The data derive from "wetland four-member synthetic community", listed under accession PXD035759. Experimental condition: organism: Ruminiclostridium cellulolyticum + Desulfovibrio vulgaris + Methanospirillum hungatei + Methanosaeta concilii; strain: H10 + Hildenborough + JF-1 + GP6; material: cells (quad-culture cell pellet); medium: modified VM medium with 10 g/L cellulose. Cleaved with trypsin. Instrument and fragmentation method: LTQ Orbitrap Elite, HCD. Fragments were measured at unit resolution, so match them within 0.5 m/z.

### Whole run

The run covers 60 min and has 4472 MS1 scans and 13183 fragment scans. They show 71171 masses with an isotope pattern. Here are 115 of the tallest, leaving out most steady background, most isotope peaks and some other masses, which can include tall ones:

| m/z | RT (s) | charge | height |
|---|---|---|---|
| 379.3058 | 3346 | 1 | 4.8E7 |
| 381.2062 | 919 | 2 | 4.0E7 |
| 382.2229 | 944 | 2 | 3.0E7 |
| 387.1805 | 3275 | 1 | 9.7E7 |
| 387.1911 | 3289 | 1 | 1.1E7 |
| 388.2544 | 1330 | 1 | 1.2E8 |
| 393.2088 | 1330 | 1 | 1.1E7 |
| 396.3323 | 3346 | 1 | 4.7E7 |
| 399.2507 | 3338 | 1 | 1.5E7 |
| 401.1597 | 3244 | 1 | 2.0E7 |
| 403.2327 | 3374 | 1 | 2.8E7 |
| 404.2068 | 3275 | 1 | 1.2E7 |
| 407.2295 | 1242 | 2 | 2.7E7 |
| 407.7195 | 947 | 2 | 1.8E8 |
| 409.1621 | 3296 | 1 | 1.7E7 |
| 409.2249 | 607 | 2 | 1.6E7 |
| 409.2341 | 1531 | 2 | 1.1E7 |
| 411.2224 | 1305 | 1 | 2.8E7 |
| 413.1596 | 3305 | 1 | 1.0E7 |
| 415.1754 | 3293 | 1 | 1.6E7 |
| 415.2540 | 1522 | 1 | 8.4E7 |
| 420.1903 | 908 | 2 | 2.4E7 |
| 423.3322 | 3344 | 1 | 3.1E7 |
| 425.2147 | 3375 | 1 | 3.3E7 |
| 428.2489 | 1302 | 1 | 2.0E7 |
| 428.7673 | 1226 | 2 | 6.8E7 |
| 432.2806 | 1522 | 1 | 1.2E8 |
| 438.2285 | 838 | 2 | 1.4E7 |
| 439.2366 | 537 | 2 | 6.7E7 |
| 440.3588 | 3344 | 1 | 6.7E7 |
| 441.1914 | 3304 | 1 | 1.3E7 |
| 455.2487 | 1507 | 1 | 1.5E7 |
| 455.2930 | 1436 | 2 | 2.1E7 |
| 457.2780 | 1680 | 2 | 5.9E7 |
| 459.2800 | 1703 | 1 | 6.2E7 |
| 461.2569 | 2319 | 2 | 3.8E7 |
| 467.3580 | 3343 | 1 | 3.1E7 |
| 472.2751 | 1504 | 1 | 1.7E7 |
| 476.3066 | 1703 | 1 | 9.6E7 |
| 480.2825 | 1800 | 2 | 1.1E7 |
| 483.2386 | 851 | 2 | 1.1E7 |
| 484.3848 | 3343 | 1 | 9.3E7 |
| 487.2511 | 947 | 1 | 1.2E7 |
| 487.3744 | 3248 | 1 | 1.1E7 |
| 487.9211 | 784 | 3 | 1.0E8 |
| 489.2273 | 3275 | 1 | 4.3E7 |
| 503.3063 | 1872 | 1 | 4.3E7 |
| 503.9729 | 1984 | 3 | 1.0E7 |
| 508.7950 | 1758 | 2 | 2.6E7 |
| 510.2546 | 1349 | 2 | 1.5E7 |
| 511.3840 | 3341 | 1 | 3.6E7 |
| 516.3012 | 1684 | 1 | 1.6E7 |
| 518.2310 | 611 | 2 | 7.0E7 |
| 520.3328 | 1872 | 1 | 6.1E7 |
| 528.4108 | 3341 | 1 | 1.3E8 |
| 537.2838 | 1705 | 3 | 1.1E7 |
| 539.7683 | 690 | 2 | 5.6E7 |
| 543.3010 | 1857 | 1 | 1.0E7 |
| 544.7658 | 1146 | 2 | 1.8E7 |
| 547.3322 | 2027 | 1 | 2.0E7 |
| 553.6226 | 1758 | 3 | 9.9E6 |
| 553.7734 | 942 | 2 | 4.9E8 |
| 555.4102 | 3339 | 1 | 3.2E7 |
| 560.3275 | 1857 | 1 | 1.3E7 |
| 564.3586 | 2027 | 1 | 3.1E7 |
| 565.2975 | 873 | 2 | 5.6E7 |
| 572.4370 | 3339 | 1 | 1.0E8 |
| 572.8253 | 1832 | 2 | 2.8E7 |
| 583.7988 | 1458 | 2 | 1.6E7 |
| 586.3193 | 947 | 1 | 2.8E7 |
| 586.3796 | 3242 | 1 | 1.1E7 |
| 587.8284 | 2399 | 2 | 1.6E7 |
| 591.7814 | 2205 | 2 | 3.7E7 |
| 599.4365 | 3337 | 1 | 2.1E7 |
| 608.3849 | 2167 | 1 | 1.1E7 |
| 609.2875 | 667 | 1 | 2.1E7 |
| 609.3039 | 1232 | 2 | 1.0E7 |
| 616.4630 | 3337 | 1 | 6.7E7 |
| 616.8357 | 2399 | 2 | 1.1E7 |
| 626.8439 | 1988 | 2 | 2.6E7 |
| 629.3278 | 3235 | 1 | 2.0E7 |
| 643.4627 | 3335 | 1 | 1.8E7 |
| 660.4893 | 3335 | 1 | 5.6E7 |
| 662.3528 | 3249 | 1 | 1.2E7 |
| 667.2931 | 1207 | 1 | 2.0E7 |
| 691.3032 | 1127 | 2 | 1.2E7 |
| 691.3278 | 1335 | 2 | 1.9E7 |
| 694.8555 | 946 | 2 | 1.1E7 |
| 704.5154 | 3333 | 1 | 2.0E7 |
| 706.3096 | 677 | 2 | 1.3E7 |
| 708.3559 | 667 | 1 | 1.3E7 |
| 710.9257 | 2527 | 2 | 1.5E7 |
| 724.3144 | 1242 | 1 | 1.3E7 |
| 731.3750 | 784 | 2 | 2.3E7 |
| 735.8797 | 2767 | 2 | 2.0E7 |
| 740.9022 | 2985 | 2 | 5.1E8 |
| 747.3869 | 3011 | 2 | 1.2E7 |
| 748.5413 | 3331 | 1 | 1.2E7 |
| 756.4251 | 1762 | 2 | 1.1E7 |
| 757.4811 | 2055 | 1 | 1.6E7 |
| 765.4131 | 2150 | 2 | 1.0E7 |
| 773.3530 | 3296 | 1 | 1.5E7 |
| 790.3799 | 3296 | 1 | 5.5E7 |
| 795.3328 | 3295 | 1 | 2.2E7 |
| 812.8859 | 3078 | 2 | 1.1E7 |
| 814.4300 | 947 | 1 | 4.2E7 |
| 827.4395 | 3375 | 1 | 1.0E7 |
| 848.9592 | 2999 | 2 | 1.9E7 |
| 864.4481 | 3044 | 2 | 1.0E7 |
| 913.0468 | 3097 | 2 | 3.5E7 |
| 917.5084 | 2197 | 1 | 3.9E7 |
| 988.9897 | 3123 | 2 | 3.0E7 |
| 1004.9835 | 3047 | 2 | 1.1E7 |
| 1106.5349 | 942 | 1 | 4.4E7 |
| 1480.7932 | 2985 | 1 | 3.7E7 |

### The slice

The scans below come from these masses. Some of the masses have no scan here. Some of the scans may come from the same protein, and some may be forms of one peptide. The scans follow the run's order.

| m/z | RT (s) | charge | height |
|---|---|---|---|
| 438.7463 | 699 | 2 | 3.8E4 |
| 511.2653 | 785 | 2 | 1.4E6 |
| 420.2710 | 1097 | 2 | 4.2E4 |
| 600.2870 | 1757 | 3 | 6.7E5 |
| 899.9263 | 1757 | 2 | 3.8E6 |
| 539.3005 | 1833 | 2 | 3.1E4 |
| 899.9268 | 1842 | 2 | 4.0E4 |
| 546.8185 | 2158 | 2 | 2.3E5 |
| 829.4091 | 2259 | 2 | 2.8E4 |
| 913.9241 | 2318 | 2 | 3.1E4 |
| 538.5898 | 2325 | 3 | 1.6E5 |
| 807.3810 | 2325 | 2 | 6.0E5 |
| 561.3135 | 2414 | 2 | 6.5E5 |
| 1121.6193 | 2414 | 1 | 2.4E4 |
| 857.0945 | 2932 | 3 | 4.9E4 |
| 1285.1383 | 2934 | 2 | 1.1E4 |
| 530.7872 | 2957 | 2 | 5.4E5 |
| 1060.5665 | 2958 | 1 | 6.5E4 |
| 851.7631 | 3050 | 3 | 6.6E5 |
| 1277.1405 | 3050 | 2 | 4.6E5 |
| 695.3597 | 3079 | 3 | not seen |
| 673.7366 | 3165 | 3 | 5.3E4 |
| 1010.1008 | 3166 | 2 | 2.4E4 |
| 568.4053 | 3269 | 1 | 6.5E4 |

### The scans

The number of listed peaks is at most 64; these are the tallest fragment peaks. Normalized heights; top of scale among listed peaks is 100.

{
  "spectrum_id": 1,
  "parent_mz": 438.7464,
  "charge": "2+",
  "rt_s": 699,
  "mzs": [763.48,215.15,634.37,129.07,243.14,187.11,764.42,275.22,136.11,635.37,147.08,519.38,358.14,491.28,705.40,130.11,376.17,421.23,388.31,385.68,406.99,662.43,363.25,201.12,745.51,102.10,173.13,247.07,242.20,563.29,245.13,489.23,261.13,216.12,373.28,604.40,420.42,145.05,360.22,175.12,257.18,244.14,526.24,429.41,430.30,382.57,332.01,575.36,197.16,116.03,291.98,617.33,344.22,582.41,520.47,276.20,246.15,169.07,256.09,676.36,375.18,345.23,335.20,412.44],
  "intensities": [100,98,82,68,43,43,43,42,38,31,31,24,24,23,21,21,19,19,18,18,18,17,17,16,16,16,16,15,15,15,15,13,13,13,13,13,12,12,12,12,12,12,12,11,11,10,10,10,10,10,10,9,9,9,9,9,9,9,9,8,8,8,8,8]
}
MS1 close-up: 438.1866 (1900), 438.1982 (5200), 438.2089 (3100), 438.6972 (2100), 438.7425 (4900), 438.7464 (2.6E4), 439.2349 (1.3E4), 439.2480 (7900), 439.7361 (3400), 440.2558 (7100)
Labelled peaks: y1 +K 147.08, y2 +K 275.22, y3 +I 388.31, y4 +M 519.38, y5 +D 634.37, y6 +E 763.48, b2 +IE 243.14, b3 +D 358.14, b4 +M 489.23, y1-H2O 129.07, y2-H2O 257.18, y5-NH3 617.33, a2 215.15, y4 13C 520.47, y5 13C 635.37, y6 13C 764.42
Candidates: {"IEDMIKK": "firm"}
Protein: General stress protein (Ccel_1336, B8I192)

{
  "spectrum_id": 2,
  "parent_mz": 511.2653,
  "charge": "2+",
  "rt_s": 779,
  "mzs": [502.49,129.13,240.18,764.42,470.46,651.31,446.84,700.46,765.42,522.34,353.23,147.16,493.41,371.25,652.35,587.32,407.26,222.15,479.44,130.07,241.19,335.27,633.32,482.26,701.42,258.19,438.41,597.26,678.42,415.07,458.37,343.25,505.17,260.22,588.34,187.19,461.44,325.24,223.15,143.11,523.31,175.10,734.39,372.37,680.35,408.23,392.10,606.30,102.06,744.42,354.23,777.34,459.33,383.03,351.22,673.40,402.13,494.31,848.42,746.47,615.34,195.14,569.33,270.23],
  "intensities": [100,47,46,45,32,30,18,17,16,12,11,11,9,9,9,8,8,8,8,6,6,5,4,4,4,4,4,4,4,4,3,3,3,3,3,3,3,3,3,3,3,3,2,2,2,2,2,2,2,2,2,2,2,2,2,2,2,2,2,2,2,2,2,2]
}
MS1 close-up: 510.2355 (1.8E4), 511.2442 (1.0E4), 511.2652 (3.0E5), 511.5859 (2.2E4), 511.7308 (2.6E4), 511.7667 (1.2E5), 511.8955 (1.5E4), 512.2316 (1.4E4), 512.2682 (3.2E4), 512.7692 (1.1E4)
Labelled peaks: y1 +K 147.16, y2 +I 260.22, y3 +M(+15.99) 407.26, y4 +D 522.34, y5 +E 651.31, y6 +I 764.42, y7²⁺ +K 446.84, b2 +EK 258.19, b3 +I 371.25, b5 +ED 615.34, y1-H2O 129.13, y4-NH3 505.17, y5-H2O 633.32, b2-H2O 240.18, b3-H2O 353.23, b4-H2O 482.26, b5-H2O 597.26, b6-H2O 744.42, a1 102.06, a3 343.25, a5 587.32, a6 734.39, parent-H2O²⁺ 502.49, b3 13C 372.37, y3 13C 408.23, y4 13C 523.31, y5 13C 652.35, y6 13C 765.42
Candidates: {"EKIEDM(+15.99)IK": "firm"}
Protein: General stress protein (Ccel_1336, B8I192)

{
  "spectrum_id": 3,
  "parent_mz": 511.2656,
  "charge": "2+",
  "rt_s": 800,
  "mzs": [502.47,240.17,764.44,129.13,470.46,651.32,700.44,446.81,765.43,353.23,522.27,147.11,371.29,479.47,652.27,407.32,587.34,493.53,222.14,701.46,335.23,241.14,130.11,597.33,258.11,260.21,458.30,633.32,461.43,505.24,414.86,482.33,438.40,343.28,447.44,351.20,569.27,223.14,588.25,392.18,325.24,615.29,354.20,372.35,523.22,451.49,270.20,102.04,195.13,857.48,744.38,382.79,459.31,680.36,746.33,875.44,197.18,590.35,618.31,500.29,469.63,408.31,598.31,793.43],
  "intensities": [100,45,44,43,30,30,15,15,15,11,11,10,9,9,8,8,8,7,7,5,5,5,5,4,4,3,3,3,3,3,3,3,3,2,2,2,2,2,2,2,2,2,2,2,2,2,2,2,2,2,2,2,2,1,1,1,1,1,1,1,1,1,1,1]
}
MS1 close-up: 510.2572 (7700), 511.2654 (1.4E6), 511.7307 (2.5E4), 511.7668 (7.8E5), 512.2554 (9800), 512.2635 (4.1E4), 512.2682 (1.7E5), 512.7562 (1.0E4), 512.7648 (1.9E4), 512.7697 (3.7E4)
Same precursor as scan 2 and at about the same time. The peaks in common include scan 2's b3, y1, y2, y3, y4, y5, y6 and y7²⁺.
Labelled peaks: y1 +K 147.11, y2 +I 260.21, y3 +M(+15.99) 407.32, y4 +D 522.27, y5 +E 651.32, y6 +I 764.44, y7²⁺ +K 446.81, b2 +EK 258.11, b3 +I 371.29, y1-H2O 129.13, y4-NH3 505.24, y5-H2O 633.32, b2-H2O 240.17, b3-H2O 353.23, b4-H2O 482.33, b5-H2O 597.33, a3 343.28, a5 587.34, parent-H2O²⁺ 502.47, b3 13C 372.35, y3 13C 408.31, y4 13C 523.22, y5 13C 652.27, y6 13C 765.43
Candidates: {"EKIEDM(+15.99)IK": "firm"}
Protein: General stress protein (Ccel_1336, B8I192)

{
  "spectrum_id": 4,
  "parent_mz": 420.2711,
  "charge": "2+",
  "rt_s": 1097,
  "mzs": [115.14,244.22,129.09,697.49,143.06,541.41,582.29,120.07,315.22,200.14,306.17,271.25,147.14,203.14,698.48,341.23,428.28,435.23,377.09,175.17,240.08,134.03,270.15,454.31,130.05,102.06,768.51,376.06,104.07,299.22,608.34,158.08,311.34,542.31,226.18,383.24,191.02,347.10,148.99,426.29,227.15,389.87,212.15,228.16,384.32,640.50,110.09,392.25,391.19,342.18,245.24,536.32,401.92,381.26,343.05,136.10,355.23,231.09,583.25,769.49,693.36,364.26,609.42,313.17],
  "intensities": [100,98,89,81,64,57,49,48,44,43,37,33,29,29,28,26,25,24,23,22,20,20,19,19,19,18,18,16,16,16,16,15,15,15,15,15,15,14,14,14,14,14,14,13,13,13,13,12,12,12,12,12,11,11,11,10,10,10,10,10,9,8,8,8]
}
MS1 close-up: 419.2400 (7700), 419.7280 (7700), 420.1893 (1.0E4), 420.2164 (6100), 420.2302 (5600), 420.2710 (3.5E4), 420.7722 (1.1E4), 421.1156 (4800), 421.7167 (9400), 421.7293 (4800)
Labelled peaks: y1 +K 147.14, y2 +P 244.22, y3 +A 315.22, y4 +L 428.28, y5 +L 541.41, y5²⁺ 271.25, y6 +V 640.50, y7 +G 697.49, y8 +A 768.51, b2 +AA 143.06, b3 +G 200.14, b4 +V 299.22, b8 693.36, y1-H2O 129.09, y2-H2O 226.18, a2 115.14, y5 13C 542.31, y7 13C 698.48, y8 13C 769.49
Candidates: {"AAGVLLAPK": "firm"}
Protein: General stress protein (Ccel_1336, B8I192)

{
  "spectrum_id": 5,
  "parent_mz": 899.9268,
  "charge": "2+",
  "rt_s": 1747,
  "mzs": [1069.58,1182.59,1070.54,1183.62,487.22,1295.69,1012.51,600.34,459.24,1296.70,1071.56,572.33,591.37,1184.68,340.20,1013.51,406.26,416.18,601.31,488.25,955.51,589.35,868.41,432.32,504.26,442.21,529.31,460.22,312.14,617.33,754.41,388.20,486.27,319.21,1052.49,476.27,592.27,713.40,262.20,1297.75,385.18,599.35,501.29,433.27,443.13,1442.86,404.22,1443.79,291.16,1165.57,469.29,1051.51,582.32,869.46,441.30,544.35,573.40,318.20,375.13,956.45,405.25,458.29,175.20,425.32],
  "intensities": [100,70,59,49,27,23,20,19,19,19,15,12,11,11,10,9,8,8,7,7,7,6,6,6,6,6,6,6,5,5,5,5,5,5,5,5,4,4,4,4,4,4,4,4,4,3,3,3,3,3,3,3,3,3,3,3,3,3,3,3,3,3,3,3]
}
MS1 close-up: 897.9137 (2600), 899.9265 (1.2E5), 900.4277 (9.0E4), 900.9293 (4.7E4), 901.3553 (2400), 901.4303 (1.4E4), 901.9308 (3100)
Labelled peaks: y1 +R 175.20, y2 +S 262.20, y4 +GS 406.26, y6 +GQ 591.37, y7 +Y 754.41, y8 +N 868.41, y9 +S 955.51, y10 +G 1012.51, y11 +G 1069.58, y12 +I 1182.59, y13 +I 1295.69, y14 +F 1442.86, b6 504.26, b7 +I 617.33, y4-H2O 388.20, y11-H2O 1051.51, y11-NH3 1052.49, y12-NH3 1165.57, b5-NH3 340.20, b6-H2O 486.27, b6-NH3 487.22, b7-H2O 599.35, b7-NH3 600.34, b8-NH3 713.40, a6 476.27, a7 589.35, b6-NH3 13C 488.25, y6 13C 592.27, b7-NH3 13C 601.31, y8 13C 869.46, y9 13C 956.45, y10 13C 1013.51, y11 13C 1070.54, y12 13C 1183.62, y13 13C 1296.70, y14 13C 1443.79
Candidates: {"ANGGGFIIGGSNYGQGSSR": "firm"}
Protein: Aconitate hydratase (Ccel_2176, B8I485)

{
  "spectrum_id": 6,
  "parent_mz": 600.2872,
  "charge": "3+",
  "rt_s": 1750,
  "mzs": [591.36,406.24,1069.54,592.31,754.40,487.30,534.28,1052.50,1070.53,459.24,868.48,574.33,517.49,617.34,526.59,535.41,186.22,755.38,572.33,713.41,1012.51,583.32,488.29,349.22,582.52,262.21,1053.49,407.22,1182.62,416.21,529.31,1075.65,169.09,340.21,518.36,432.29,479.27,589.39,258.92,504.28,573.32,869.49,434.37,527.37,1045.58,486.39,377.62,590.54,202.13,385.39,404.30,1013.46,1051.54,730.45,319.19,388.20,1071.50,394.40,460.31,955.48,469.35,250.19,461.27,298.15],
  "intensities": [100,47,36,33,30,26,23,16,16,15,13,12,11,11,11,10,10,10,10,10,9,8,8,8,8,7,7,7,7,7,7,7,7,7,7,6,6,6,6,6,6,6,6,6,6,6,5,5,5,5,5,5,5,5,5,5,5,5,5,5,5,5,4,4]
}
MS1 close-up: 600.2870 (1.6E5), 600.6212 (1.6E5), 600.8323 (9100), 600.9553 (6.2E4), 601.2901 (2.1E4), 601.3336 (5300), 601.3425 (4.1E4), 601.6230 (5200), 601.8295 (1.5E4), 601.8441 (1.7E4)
Same neutral mass as scan 5, at another charge and at about the same time. The peaks in common include scan 5's y4, y6, y7, y8, y9, y10, y11 and y12.
Labelled peaks: y2 +SR 262.21, y3 +S 349.22, y4 +G 406.24, y5 +Q 534.28, y6 +G 591.36, y7 +Y 754.40, y8 +N 868.48, y9 +S 955.48, y10 +G 1012.51, y11 +G 1069.54, y12 +I 1182.62, b2 +AN 186.22, b6 504.28, b7 +I 617.34, b8 +I 730.45, b9²⁺ +G 394.40, b12 +GSN 1045.58, y4-H2O 388.20, y6-NH3 574.33, y11-H2O 1051.54, y11-NH3 1052.50, b2-NH3 169.09, b5-NH3 340.21, b6-NH3 487.30, b9-H2O²⁺ 385.39, a7 589.39, y4 13C 407.22, b6-NH3 13C 488.29, y6 13C 592.31, y7 13C 755.38, y8 13C 869.49, y10 13C 1013.46, y11-NH3 13C 1053.49, y11 13C 1070.53
Candidates: {"ANGGGFIIGGSNYGQGSSR": "firm"}
Protein: Aconitate hydratase (Ccel_2176, B8I485)

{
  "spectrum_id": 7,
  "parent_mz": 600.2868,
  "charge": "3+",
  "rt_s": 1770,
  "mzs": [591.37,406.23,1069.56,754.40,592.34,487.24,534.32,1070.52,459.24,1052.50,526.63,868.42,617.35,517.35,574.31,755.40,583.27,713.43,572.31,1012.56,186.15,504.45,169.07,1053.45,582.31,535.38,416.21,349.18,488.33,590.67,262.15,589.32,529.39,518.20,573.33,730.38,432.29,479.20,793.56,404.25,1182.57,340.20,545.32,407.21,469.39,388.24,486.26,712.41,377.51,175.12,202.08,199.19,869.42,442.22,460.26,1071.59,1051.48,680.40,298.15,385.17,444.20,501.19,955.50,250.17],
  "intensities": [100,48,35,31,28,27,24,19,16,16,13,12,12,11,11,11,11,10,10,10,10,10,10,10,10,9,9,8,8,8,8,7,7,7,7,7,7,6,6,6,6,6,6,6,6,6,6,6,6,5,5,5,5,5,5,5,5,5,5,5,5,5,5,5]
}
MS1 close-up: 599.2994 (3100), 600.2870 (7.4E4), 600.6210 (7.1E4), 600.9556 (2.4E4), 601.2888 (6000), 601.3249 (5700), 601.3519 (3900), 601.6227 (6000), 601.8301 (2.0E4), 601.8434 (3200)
The same neutral mass as scan 5, in a different charge state and at about the same time. The peaks in common include scan 5's y4, y6, y7, y8, y9, y10, y11 and y12.
Labelled peaks: y2 +SR 262.15, y3 +S 349.18, y4 +G 406.23, y5 +Q 534.32, y6 +G 591.37, y7 +Y 754.40, y8 +N 868.42, y9 +S 955.50, y10 +G 1012.56, y11 +G 1069.56, y12 +I 1182.57, b2 +AN 186.15, b7 617.35, b8 +I 730.38, y4-H2O 388.24, y5-NH3 517.35, y6-NH3 574.31, y9-H2O²⁺ 469.39, y11-H2O 1051.48, y11-NH3 1052.50, b2-NH3 169.07, b5-NH3 340.20, b6-H2O 486.26, b6-NH3 487.24, b8-H2O 712.41, a7 589.32, y12-NH3²⁺ or y12-H2O²⁺ 583.27, y4 13C 407.21, b6-NH3 13C 488.33, y6 13C 592.34, y7 13C 755.40, y8 13C 869.42, y11-NH3 13C 1053.45, y11 13C 1070.52
Candidates: {"ANGGGFIIGGSNYGQGSSR": "firm"}
Protein: Aconitate hydratase (Ccel_2176, B8I485)

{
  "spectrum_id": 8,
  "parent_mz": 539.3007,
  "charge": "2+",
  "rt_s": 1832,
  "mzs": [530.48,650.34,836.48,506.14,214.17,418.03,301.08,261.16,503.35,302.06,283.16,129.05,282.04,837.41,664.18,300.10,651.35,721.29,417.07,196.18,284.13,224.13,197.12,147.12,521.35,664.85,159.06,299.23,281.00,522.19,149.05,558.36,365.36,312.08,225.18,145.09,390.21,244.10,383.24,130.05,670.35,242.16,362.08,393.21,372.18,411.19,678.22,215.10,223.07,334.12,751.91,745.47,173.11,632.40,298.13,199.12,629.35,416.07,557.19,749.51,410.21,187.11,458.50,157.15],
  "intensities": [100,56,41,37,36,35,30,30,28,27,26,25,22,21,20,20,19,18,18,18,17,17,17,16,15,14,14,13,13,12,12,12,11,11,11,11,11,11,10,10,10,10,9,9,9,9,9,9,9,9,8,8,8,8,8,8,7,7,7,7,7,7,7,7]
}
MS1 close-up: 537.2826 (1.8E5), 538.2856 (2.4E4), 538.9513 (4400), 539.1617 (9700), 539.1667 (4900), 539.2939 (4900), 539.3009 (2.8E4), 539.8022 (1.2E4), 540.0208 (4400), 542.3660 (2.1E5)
Labelled peaks: y1 +K 147.12, y2 +N 261.16, y3 +E 390.21, y4 +L 503.35, y5 +F 650.34, y6 +V 749.51, y7 +S 836.48, b2 +QI 242.16, y2-NH3 244.10, y3-H2O 372.18, b2-H2O 224.13, b3-NH3 312.08, b4-H2O 410.21, b4-NH3 411.19, b5-H2O 557.19, b6-H2O 670.35, a2 214.17, a3 301.08, parent-H2O²⁺ 530.48, y5 13C 651.35, y7 13C 837.41
Candidates: {"QISVFLENK": "firm"}
Protein: Amino acid-binding ACT domain protein (Ccel_0670, B8I7C6)

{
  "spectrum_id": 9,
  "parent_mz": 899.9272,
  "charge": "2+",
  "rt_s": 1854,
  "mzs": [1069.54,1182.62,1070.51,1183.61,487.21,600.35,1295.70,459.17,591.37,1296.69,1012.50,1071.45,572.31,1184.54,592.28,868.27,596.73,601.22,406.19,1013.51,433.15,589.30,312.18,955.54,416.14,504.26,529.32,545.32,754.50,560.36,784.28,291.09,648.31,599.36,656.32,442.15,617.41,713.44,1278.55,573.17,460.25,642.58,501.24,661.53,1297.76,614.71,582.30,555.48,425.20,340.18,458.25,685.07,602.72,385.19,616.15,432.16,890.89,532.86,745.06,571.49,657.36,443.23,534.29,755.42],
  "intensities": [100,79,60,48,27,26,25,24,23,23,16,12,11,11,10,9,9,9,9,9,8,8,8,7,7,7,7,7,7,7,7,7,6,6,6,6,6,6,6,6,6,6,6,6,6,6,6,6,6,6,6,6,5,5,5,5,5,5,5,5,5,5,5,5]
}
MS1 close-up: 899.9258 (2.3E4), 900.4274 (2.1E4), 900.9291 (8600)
The same neutral mass as scan 6, at another charge, but 2 min later. Shared peaks include that scan's y5, y6, y7, y8, y9, y10, y11 and y12.
Labelled peaks: y4 406.19, y5 +Q 534.29, y6 +G 591.37, y7 +Y 754.50, y8 +N 868.27, y9 +S 955.54, y10 +G 1012.50, y11 +G 1069.54, y12 +I 1182.62, y13 +I 1295.70, b6 504.26, b7 +I 617.41, b5-NH3 340.18, b6-NH3 487.21, b7-H2O 599.36, b7-NH3 600.35, b8-NH3 713.44, a7 589.30, y6 13C 592.28, b7-NH3 13C 601.22, y10 13C 1013.51, y11 13C 1070.51, y12 13C 1183.61, y13 13C 1296.69
Candidates: {"ANGGGFIIGGSNYGQGSSR": "firm"}
Protein: Aconitate hydratase (Ccel_2176, B8I485)

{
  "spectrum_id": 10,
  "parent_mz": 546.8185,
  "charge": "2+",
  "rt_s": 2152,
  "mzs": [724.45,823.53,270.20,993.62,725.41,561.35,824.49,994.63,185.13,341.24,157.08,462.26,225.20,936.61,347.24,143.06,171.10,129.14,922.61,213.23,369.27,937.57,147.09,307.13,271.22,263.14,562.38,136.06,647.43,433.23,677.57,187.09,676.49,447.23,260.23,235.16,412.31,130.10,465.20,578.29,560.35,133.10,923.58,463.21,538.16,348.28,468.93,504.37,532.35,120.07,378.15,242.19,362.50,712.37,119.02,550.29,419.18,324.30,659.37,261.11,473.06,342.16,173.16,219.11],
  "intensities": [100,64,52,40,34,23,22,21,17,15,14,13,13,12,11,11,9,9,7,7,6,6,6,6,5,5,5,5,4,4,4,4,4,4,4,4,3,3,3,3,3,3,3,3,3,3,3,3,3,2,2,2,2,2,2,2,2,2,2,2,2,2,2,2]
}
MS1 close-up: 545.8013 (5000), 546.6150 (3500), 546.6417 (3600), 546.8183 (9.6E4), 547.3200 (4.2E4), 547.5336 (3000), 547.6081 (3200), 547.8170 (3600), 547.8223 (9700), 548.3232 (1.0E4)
Labelled peaks: y1 +K 147.09, y2 +L 260.23, y3 +S 347.24, y4 +D 462.26, y5 +V 561.35, y6 +Y 724.45, y7 +V 823.53, y7²⁺ 412.31, y8 +L 936.61, y8²⁺ 468.93, y9 +G 993.62, b2 +VG 157.08, b3 +L 270.20, b4 +V 369.27, b5 +Y 532.35, a4 341.24, a5 504.37, a2 or y1-H2O 129.14, immonium Y 136.06, y4 13C 463.21, y5 13C 562.38, y6 13C 725.41, y7 13C 824.49, y8 13C 937.57, y9 13C 994.63
Candidates: {"VGLVYVDSLK": "firm"}
Protein: Small ribosomal subunit protein eS24 (rpsX, F4BU96, Methanothrix soehngenii)

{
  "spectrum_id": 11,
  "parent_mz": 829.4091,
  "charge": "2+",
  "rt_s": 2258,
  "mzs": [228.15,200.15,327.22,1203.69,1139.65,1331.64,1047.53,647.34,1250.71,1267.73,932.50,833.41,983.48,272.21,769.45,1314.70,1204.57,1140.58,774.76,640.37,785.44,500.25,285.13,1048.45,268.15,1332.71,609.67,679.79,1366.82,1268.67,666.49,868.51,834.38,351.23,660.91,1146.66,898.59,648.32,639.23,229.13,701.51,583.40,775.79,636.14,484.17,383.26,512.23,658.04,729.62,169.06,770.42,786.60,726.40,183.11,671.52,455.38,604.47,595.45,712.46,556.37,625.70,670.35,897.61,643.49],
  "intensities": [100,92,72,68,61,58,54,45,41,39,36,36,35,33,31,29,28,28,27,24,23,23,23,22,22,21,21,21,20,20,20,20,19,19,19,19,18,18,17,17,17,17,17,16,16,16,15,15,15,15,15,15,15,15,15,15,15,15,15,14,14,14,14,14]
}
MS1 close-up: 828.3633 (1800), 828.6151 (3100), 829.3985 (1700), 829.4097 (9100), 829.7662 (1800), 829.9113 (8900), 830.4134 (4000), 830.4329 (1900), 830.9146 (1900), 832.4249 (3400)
Labelled peaks: y2 +PR 272.21, y4 +NN 500.25, y5 +M(+15.99) 647.34, y6 +W 833.41, y7 +V 932.50, y8 +D 1047.53, y9 +V 1146.66, y10 +G 1203.69, y11 +Q 1331.64, y11²⁺ 666.49, b2 +NL 228.15, b3 +V 327.22, b4 +Q 455.38, b5 +G 512.23, b7 +VD 726.40, a2 200.15, a6 583.40, y5 13C 648.32, y6 13C 834.38, y8 13C 1048.45, y10 13C 1204.57, y11 13C 1332.71
Candidates: {"NLVQGVDVWM(+15.99)NNPR": "firm"}
Protein: Alpha-glucan phosphorylase (Ccel_2215, B8I4Q3)

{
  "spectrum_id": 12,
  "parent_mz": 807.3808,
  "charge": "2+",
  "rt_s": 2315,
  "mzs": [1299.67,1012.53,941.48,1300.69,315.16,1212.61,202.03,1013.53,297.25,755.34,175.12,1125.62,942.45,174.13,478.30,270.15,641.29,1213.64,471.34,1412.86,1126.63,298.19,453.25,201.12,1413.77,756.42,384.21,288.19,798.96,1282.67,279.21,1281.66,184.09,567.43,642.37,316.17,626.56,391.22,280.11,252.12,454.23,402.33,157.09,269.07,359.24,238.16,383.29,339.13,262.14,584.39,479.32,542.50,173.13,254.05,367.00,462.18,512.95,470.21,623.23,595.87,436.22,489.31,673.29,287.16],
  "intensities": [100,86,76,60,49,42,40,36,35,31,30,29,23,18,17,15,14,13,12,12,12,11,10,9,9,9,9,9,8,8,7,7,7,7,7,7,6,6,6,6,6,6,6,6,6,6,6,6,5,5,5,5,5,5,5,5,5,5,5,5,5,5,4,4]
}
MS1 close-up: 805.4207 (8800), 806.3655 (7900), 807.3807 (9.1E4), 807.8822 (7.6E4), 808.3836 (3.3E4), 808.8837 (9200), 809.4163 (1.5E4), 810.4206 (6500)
Labelled peaks: y1 +R 175.12, y3 +TD 391.22, y4 +S 478.30, y5 +Y 641.29, y6 +N 755.34, y7 +W 941.48, y8 +A 1012.53, y9 +L 1125.62, y10 +S 1212.61, y11 +S 1299.67, y12 +I 1412.86, b2 +NS 202.03, b3 +I 315.16, b4 +S 402.33, b5 +S 489.31, b7 +LA 673.29, y1-H2O 157.09, y11-H2O 1281.66, y11-NH3 1282.67, b2-H2O 184.09, b3-H2O 297.25, b4-H2O 384.21, b6-H2O 584.39, a2 174.13, a3 287.16, b5-H2O or y7²⁺ 471.34, y4 13C 479.32, y5 13C 642.37, y6 13C 756.42, y7 13C 942.45, y8 13C 1013.53, y9 13C 1126.63, y10 13C 1213.64, y11 13C 1300.69, y12 13C 1413.77
Candidates: {"NSISSLAWNYSTDR": "firm"}
Protein: Alpha-glucan phosphorylase (Ccel_2215, B8I4Q3)

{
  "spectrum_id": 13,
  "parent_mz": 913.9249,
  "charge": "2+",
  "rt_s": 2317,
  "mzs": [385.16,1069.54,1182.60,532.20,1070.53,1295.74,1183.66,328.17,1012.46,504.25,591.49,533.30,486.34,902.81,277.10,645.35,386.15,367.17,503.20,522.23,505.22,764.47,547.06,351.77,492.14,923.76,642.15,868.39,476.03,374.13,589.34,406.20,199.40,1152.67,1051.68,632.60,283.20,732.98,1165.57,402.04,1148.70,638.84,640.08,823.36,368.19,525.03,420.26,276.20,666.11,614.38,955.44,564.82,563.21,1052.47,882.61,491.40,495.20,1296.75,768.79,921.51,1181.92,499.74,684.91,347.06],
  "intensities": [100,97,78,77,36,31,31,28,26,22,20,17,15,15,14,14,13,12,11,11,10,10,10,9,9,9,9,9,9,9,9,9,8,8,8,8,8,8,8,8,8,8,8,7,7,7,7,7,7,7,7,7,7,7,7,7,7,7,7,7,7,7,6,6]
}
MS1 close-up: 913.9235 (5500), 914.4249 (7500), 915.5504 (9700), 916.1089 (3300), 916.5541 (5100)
Relative to scan 9, the neutral mass is about 28.00 Da heavier. Recurring here: that scan's y4, y8, y9, y10, y11, y12 and y13. Moved by the same mass: scan 9's b6 to 532.20, b7 to 645.35.
Labelled peaks: y4 406.20, y8 868.39, y9 +S 955.44, y10 +G 1012.46, y11 +G 1069.54, y12 +I 1182.60, y13 +I 1295.74, b4 328.17, b5 +G 385.16, b6 +F 532.20, b7 +I 645.35, y12-NH3 1165.57, b5-H2O 367.17, a6 504.25, b5 13C 386.15, b6 13C 533.30, y11 13C 1070.53, y12 13C 1183.66, y13 13C 1296.75
Candidates: {"(+27.99)-ANGGGFIIGGSNYGQGSSR": "good"}
Protein: Aconitate hydratase (Ccel_2176, B8I485)

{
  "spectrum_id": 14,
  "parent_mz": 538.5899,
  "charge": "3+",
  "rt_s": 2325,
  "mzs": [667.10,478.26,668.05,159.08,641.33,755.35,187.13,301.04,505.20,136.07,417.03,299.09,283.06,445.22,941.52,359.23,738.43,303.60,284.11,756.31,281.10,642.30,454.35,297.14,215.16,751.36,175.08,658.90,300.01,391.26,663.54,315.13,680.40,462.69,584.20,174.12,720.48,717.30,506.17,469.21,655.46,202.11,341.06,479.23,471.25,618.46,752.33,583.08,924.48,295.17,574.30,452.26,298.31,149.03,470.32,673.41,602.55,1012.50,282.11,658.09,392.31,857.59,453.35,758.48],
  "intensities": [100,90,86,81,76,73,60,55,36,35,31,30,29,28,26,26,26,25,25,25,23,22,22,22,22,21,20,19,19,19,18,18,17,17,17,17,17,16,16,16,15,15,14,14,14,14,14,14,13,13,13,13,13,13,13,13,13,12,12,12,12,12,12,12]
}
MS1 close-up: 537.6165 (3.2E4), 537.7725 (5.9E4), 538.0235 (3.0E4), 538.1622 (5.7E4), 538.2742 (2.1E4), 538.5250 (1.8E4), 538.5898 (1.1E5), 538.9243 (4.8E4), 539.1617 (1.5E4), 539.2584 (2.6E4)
Same neutral mass as scan 12, at another charge and at about the same time. Shared peaks include that scan's b7, y1, y3, y4, y5, y6, y7 and y8.
Labelled peaks: y1 +R 175.08, y3 +TD 391.26, y4 +S 478.26, y5 +Y 641.33, y6 +N 755.35, y7 +W 941.52, y8 +A 1012.50, b2 +NS 202.11, b3 +I 315.13, b7 673.41, b13²⁺ 720.48, b3-H2O 297.14, a2 174.12, y7²⁺ or b5-H2O 471.25, immonium Y 136.07, immonium W 159.08, y4 13C 479.23, y5 13C 642.30, y6 13C 756.31
Candidates: {"NSISSLAWNYSTDR": "firm"}
Protein: Alpha-glucan phosphorylase (Ccel_2215, B8I4Q3)

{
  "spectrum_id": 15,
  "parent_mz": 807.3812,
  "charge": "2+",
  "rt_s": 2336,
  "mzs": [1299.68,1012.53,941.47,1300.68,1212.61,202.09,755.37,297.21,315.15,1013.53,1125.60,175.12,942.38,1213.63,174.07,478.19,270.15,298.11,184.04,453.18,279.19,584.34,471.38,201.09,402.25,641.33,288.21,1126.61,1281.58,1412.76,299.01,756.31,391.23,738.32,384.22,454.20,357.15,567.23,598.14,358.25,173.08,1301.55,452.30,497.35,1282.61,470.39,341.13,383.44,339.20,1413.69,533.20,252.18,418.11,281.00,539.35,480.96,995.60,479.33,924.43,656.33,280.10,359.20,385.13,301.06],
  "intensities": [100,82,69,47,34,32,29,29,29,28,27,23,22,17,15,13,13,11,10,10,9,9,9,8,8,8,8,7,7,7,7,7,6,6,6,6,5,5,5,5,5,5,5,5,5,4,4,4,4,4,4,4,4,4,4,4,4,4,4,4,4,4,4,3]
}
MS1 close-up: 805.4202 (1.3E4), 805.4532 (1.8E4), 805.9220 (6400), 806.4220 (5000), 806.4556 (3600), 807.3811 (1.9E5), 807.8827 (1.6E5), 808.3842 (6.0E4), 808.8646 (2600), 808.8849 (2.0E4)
Same neutral mass as scan 14, in a different charge state and at about the same time. The peaks in common include scan 14's b3, y1, y3, y4, y5, y6, y7 and y8.
Labelled peaks: y1 +R 175.12, y3 +TD 391.23, y4 +S 478.19, y5 +Y 641.33, y6 +N 755.37, y7 +W 941.47, y8 +A 1012.53, y9 +L 1125.60, y10 +S 1212.61, y11 +S 1299.68, y12 +I 1412.76, b2 +NS 202.09, b3 +I 315.15, b4 +S 402.25, y6-NH3 738.32, y7-NH3 924.43, y11-H2O 1281.58, b2-H2O 184.04, b3-H2O 297.21, b4-H2O 384.22, b6-H2O 584.34, b7-NH3 656.33, a2 174.07, y7²⁺ or b5-H2O 471.38, y4 13C 479.33, y6 13C 756.31, y7 13C 942.38, y8 13C 1013.53, y9 13C 1126.61, y10 13C 1213.63, y11 13C 1300.68, y12 13C 1413.69
Candidates: {"NSISSLAWNYSTDR": "firm"}
Protein: Alpha-glucan phosphorylase (Ccel_2215, B8I4Q3)

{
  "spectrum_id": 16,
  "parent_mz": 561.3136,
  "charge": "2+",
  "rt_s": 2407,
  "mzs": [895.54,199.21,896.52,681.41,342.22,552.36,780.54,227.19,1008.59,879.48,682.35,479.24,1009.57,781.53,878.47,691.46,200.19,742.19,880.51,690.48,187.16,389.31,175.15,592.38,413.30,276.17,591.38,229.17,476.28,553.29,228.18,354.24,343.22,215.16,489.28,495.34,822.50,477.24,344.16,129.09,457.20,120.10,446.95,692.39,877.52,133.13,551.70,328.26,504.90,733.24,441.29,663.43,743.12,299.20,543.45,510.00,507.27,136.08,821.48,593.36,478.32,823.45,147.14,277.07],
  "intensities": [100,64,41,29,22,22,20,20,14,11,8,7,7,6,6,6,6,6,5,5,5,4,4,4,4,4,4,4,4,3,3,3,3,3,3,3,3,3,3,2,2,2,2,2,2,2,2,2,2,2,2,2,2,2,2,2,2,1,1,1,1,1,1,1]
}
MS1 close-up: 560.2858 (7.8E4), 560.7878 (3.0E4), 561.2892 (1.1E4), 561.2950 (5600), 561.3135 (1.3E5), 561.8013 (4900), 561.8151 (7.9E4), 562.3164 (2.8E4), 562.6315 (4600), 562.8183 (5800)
Labelled peaks: y1 +R 175.15, y2 +T 276.17, y3 +L 389.31, y5 +EY 681.41, y6 +V 780.54, y7 +D 895.54, y8 +L 1008.59, b2 +LL 227.19, b3 +D 342.22, b4 +V 441.29, y7-NH3 878.47, a2 199.21, a4 413.30, immonium Y 136.08, y5 13C 682.35, y6 13C 781.53, y7 13C 896.52, y8 13C 1009.57
Candidates: {"LLDVEYLTR": "firm"}
Protein: Alpha-glucan phosphorylase (Ccel_2215, B8I4Q3)

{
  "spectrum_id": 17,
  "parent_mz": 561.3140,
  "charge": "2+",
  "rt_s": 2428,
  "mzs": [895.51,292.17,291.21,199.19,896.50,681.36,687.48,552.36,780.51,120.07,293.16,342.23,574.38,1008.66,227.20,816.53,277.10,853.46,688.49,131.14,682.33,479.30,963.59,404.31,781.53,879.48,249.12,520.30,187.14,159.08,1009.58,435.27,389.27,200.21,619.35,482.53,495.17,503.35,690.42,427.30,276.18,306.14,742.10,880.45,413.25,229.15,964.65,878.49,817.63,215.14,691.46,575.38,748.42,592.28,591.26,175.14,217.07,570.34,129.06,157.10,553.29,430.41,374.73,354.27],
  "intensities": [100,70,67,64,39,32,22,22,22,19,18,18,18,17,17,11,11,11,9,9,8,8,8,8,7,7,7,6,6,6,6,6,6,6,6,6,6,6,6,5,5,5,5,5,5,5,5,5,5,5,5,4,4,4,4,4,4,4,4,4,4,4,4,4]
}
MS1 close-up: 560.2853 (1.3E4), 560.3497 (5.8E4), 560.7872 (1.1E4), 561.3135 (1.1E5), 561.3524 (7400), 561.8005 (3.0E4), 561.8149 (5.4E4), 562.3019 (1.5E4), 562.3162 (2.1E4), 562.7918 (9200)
The same precursor as scan 16 and at about the same time. Recurring here: scan 16's b3, y1, y2, y3, y5, y6, y7 and y8.
Labelled peaks: y1 +R 175.14, y2 +T 276.18, y3 +L 389.27, y5 +EY 681.36, y6 +V 780.51, y7 +D 895.51, y8 +L 1008.66, b2 +LL 227.20, b3 +D 342.23, b5 +VE 570.34, y1-H2O 157.10, y7-NH3 878.49, a2 199.19, y5 13C 682.33, y6 13C 781.53, y7 13C 896.50, y8 13C 1009.58
Candidates: {"LLDVEYLTR": "firm"}
Protein: Alpha-glucan phosphorylase (Ccel_2215, B8I4Q3)

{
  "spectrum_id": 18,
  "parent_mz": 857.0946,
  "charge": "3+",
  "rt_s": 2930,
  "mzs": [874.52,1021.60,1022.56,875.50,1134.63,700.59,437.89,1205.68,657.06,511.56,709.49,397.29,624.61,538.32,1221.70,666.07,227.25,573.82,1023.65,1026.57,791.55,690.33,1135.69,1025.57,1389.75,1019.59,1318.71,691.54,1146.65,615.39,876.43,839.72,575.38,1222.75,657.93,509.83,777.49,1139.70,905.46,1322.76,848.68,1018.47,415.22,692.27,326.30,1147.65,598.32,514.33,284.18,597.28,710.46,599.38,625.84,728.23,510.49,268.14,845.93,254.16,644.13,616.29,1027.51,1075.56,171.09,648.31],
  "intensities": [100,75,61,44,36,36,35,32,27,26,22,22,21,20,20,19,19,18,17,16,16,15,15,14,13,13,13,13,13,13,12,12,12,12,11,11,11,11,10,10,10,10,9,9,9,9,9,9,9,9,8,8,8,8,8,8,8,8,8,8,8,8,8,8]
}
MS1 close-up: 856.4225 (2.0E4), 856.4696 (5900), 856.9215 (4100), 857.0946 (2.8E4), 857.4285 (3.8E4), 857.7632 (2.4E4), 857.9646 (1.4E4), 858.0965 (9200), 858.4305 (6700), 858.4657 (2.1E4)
Labelled peaks: y5 575.38, y6 +D 690.33, y7 +S 777.49, y8 +P 874.52, y8²⁺ 437.89, y9 +F 1021.60, y9²⁺ 511.56, y10 +I 1134.63, y11 +S 1221.70, y12 +T 1322.76, b6 648.31, b9 +GAE 905.46, b10 +L 1018.47, b10²⁺ 509.83, b11 +G 1075.56, b11²⁺ 538.32, b12 +A 1146.65, b12²⁺ 573.82, b13²⁺ +T 624.61, b17²⁺ 848.68, b3-H2O 268.14, b13-H2O²⁺ 615.39, b14-H2O²⁺ 666.07, b15-H2O²⁺ 709.49, b17-H2O²⁺ 839.72, y8 13C 875.50, y9 13C 1022.56, y10 13C 1135.69, b12 13C 1147.65, y11 13C 1222.75
Candidates: {"ATITNM(+15.99)GAELGATTSIFPSDDVTLK": "firm"}
Protein: Aconitate hydratase (Ccel_2176, B8I485)

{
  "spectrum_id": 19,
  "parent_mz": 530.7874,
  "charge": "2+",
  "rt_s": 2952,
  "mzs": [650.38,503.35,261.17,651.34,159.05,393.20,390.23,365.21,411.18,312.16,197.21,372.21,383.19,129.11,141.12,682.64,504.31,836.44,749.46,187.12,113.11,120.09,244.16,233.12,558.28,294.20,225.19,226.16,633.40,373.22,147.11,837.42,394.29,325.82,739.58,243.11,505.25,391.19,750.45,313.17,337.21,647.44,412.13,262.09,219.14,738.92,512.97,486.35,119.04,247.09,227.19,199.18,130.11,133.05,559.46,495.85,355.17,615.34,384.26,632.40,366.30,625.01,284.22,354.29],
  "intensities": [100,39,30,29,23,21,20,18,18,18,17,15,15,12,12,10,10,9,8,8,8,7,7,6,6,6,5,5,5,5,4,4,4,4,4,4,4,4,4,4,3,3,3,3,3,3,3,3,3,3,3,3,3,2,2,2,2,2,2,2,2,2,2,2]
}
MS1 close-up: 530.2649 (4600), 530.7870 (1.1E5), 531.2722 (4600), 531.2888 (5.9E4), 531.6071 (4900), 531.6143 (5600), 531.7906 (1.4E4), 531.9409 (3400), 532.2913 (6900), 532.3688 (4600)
Compared with scan 8, the neutral mass is about 17.03 Da lighter. Shared peaks include that scan's y1, y2, y3, y4, y5, y6 and y7. Moved by the same mass: scan 8's b2 to 225.19.
Labelled peaks: y1 +K 147.11, y2 +N 261.17, y3 +E 390.23, y4 +L 503.35, y5 +F 650.38, y6 +V 749.46, y7 +S 836.44, b2 +(-17.03)-QI 225.19, b3 +S 312.16, b4 +V 411.18, b5 +F 558.28, y1-H2O 129.11, y2-NH3 244.16, y3-H2O 372.21, y4-NH3 486.35, y5-H2O 632.40, y5-NH3 633.40, b3-H2O 294.20, b4-H2O 393.20, a2 197.21, a3 284.22, immonium F 120.09, y3 13C 391.19, b4 13C 412.13, y4 13C 504.31, b5 13C 559.46, y5 13C 651.34, y6 13C 750.45, y7 13C 837.42
Candidates: {"(-17.03)-QISVFLENK": "firm"}
Protein: Amino acid-binding ACT domain protein (Ccel_0670, B8I7C6)

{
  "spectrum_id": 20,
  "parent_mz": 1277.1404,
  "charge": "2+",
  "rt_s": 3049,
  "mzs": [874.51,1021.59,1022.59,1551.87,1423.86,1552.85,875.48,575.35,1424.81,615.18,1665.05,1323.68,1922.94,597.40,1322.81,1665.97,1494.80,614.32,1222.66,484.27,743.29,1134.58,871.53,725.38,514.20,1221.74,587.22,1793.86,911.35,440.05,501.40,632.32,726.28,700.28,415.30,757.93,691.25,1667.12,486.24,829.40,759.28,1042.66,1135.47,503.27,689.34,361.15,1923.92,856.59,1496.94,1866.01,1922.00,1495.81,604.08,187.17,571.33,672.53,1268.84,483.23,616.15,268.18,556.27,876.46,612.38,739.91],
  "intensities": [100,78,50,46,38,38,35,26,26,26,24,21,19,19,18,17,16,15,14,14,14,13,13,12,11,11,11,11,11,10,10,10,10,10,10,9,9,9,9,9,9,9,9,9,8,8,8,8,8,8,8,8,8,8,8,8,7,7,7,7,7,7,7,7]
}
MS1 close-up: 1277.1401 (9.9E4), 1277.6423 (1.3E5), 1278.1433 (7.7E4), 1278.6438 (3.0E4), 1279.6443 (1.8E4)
Relative to scan 18, this peptide measures about 16.00 Da lighter. Shared peaks include that scan's y5, y8, y9, y10, y11 and y12. Moved by the same mass: that scan's b6 to 632.32.
Labelled peaks: y3 +TLK 361.15, y5 +DV 575.35, y8 +PSD 874.51, y9 +F 1021.59, y10 +I 1134.58, y11 +S 1221.74, y12 +T 1322.81, y13 +T 1423.86, y14 +A 1494.80, y15 +G 1551.87, y16 +L 1665.05, y17 +E 1793.86, y19 +GA 1922.00, b5 501.40, b6 +M 632.32, b7 +G 689.34, y8-H2O 856.59, b3-H2O 268.18, b5-H2O 483.23, b5-NH3 484.27, b6-H2O 614.32, b6-NH3 615.18, b8-NH3 743.29, b9-H2O 871.53, b11-NH3 1042.66, b6-NH3 13C 616.15, y8 13C 875.48, y9 13C 1022.59, y10 13C 1135.47, y13 13C 1424.81, y14 13C 1495.81, y15 13C 1552.85, y16 13C 1665.97
Candidates: {"ATITNMGAELGATTSIFPSDDVTLK": "firm"}
Protein: Aconitate hydratase (Ccel_2176, B8I485)

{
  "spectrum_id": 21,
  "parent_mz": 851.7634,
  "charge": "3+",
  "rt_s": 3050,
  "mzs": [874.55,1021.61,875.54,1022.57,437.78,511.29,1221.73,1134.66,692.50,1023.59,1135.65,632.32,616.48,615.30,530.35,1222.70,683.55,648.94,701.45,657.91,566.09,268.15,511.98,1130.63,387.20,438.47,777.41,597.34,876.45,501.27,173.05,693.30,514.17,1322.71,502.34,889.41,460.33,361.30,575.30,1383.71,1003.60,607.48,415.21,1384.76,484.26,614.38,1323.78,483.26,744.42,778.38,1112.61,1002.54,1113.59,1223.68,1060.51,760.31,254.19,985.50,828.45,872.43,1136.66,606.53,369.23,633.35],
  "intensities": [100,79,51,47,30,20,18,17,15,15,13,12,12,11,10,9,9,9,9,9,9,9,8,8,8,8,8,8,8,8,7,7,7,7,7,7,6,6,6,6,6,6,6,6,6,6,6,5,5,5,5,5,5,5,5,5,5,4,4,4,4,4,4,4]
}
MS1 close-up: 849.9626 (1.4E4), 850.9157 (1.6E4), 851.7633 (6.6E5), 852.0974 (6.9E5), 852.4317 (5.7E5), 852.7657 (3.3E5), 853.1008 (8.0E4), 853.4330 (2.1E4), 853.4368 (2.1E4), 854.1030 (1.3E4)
The same neutral mass as scan 20, in a different charge state and at about the same time. Shared peaks include scan 20's b6, y3, y5, y8, y9, y10, y11 and y12.
Labelled peaks: y3 +TLK 361.30, y4 +V 460.33, y5 +D 575.30, y7 +SD 777.41, y8 +P 874.55, y8²⁺ 437.78, y9 +F 1021.61, y9²⁺ 511.29, y10 +I 1134.66, y11 +S 1221.73, y12 +T 1322.71, b2 +AT 173.05, b4 +IT 387.20, b5 +N 501.27, b6 +M 632.32, b9 +GAE 889.41, b10 +L 1002.54, b11²⁺ +G 530.35, b12 +A 1130.63, b12²⁺ 566.09, b13²⁺ +T 616.48, y9-H2O 1003.60, b3-H2O 268.15, b4-H2O 369.23, b5-H2O 483.26, b5-NH3 484.26, b6-H2O 614.38, b6-NH3 615.30, b9-NH3 872.43, b10-NH3 985.50, b12-H2O 1112.61, b13-H2O²⁺ 607.48, b14-H2O²⁺ 657.91, b15-H2O²⁺ 701.45, b6 13C 633.35, y7 13C 778.38, y8 13C 875.54, y9 13C 1022.57, y10 13C 1135.65, y11 13C 1222.70, y12 13C 1323.78
Candidates: {"ATITNMGAELGATTSIFPSDDVTLK": "firm"}
Protein: Aconitate hydratase (Ccel_2176, B8I485)

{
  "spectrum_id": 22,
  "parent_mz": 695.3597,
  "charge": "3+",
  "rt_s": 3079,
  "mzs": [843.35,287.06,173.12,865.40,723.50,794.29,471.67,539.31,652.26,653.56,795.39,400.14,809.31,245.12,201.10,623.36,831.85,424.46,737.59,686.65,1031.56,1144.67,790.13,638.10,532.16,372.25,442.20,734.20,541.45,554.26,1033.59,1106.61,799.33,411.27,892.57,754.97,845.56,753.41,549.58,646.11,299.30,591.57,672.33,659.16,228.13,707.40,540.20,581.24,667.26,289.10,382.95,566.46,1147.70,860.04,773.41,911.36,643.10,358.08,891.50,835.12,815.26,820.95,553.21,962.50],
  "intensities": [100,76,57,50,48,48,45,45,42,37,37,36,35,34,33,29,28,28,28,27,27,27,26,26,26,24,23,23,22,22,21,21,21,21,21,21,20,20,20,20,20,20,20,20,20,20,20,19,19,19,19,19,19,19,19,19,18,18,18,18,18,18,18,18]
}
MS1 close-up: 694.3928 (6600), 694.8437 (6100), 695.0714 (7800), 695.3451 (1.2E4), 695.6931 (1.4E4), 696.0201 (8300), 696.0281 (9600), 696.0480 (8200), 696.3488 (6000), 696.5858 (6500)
Labelled peaks: y5 581.24, y6 +A 652.26, y7 +A 723.50, y9 +AA 865.40, y18²⁺ 843.35, b2 +DG 173.12, b3 +N 287.06, b4 +I 400.14, b6 +PG 554.26, b7 +L 667.26, b12 1106.61, b14²⁺ +LA 646.11, y11-H2O 1031.56, y8 or y17²⁺ 794.29
Candidates: {"DGNIPGLGVDPALAAAAFSAEK": "firm"}
Protein: Periplasmic chaperone PpiD (DVU_1065, Q72D64, Nitratidesulfovibrio vulgaris)

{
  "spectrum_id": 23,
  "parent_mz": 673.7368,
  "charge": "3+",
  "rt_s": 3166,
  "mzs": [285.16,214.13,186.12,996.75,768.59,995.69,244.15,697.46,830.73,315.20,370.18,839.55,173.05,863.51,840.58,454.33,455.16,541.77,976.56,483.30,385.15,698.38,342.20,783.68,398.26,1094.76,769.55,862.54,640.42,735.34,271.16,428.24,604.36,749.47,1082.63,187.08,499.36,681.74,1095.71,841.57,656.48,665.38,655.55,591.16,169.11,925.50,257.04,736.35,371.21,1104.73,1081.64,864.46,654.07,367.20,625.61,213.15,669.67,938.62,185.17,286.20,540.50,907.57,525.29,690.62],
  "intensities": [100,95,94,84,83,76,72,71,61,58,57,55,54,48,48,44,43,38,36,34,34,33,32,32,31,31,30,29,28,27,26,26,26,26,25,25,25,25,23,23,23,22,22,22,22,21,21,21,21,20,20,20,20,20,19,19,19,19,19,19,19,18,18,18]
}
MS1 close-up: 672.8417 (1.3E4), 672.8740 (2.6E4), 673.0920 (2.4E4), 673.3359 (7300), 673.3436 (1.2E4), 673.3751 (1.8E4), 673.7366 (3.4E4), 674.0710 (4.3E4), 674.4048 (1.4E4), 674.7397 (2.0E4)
Against scan 4, this peptide measures about 1179.66 Da heavier. Shared peaks include that scan's y2, y3, y4, y5²⁺, y6, y7 and y8.
Labelled peaks: y2 +PK 244.15, y3 +A 315.20, y4 +L 428.24, y5²⁺ +L 271.16, y6 +V 640.42, y7 +G 697.46, y8 +A 768.59, y9 +A 839.55, y10 +V 938.62, y11 +G 995.69, y12 +V 1094.76, b2 +NV 214.13, b3 +A 285.16, b4 +I 398.26, b11 925.50, b13 +VG 1081.64, b13²⁺ 541.77, b14²⁺ +V 591.16, b17²⁺ +AAG 690.62, b9-H2O 735.34, b11-H2O²⁺ 454.33, a2 186.12, y7 13C 698.38, y8 13C 769.55, y12 13C 1095.71
Candidates: {"NVAIGAGIGTAVGVAAGVLLAPK": "firm"}
Protein: General stress protein (Ccel_1336, B8I192)

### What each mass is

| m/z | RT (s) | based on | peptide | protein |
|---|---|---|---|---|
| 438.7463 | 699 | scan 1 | IEDMIKK | General stress protein (B8I192) |
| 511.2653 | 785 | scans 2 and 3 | EKIEDM(+15.99)IK | General stress protein (B8I192) |
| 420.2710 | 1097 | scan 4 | AAGVLLAPK | General stress protein (B8I192) |
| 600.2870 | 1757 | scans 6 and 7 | ANGGGFIIGGSNYGQGSSR | Aconitate hydratase (B8I485) |
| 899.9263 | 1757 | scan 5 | ANGGGFIIGGSNYGQGSSR | Aconitate hydratase (B8I485) |
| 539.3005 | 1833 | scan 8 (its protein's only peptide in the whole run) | QISVFLENK | Amino acid-binding ACT domain protein (B8I7C6) (rests on one peptide) |
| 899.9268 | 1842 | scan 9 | ANGGGFIIGGSNYGQGSSR | Aconitate hydratase (B8I485) |
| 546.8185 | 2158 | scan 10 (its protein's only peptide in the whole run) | VGLVYVDSLK | rpsX (rests on one peptide) |
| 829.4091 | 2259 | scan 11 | NLVQGVDVWM(+15.99)NNPR | Alpha-glucan phosphorylase (B8I4Q3) |
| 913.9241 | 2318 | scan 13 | (+27.99)-ANGGGFIIGGSNYGQGSSR | Aconitate hydratase (B8I485) |
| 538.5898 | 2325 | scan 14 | NSISSLAWNYSTDR | Alpha-glucan phosphorylase (B8I4Q3) |
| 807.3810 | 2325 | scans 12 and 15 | NSISSLAWNYSTDR | Alpha-glucan phosphorylase (B8I4Q3) |
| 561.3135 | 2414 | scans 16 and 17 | LLDVEYLTR | Alpha-glucan phosphorylase (B8I4Q3) |
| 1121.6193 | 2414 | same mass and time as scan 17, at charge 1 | LLDVEYLTR | Alpha-glucan phosphorylase (B8I4Q3) |
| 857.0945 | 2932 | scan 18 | ATITNM(+15.99)GAELGATTSIFPSDDVTLK | Aconitate hydratase (B8I485) |
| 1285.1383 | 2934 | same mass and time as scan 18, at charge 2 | ATITNM(+15.99)GAELGATTSIFPSDDVTLK | Aconitate hydratase (B8I485) |
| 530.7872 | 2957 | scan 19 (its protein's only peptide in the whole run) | (-17.03)-QISVFLENK | Amino acid-binding ACT domain protein (B8I7C6) (rests on one peptide) |
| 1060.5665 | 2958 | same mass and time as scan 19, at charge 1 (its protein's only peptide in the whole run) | (-17.03)-QISVFLENK | Amino acid-binding ACT domain protein (B8I7C6) (rests on one peptide) |
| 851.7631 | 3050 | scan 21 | ATITNMGAELGATTSIFPSDDVTLK | Aconitate hydratase (B8I485) |
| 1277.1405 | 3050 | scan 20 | ATITNMGAELGATTSIFPSDDVTLK | Aconitate hydratase (B8I485) |
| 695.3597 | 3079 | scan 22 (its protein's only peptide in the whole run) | DGNIPGLGVDPALAAAAFSAEK | Periplasmic chaperone PpiD (Q72D64) (rests on one peptide) |
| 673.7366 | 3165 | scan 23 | NVAIGAGIGTAVGVAAGVLLAPK | General stress protein (B8I192) |
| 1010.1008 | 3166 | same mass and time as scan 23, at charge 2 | NVAIGAGIGTAVGVAAGVLLAPK | General stress protein (B8I192) |
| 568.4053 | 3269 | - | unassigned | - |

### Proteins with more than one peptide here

- Scans 1, 2, 3, 4 and 23: 4 peptides of General stress protein (Ccel_1336, B8I192). These scans cover residues 22-44 and 73-81 of its 105 residues.
- Scans 5, 6, 7, 9, 13, 18, 20 and 21: 2 peptides of Aconitate hydratase (Ccel_2176, B8I485). These scans cover residues 208-232 and 517-535 of its 642 residues.
- Scans 11, 12, 14, 15, 16 and 17: 3 peptides of Alpha-glucan phosphorylase (Ccel_2215, B8I4Q3). These scans cover residues 70-78, 581-594 and 684-697 of its 853 residues.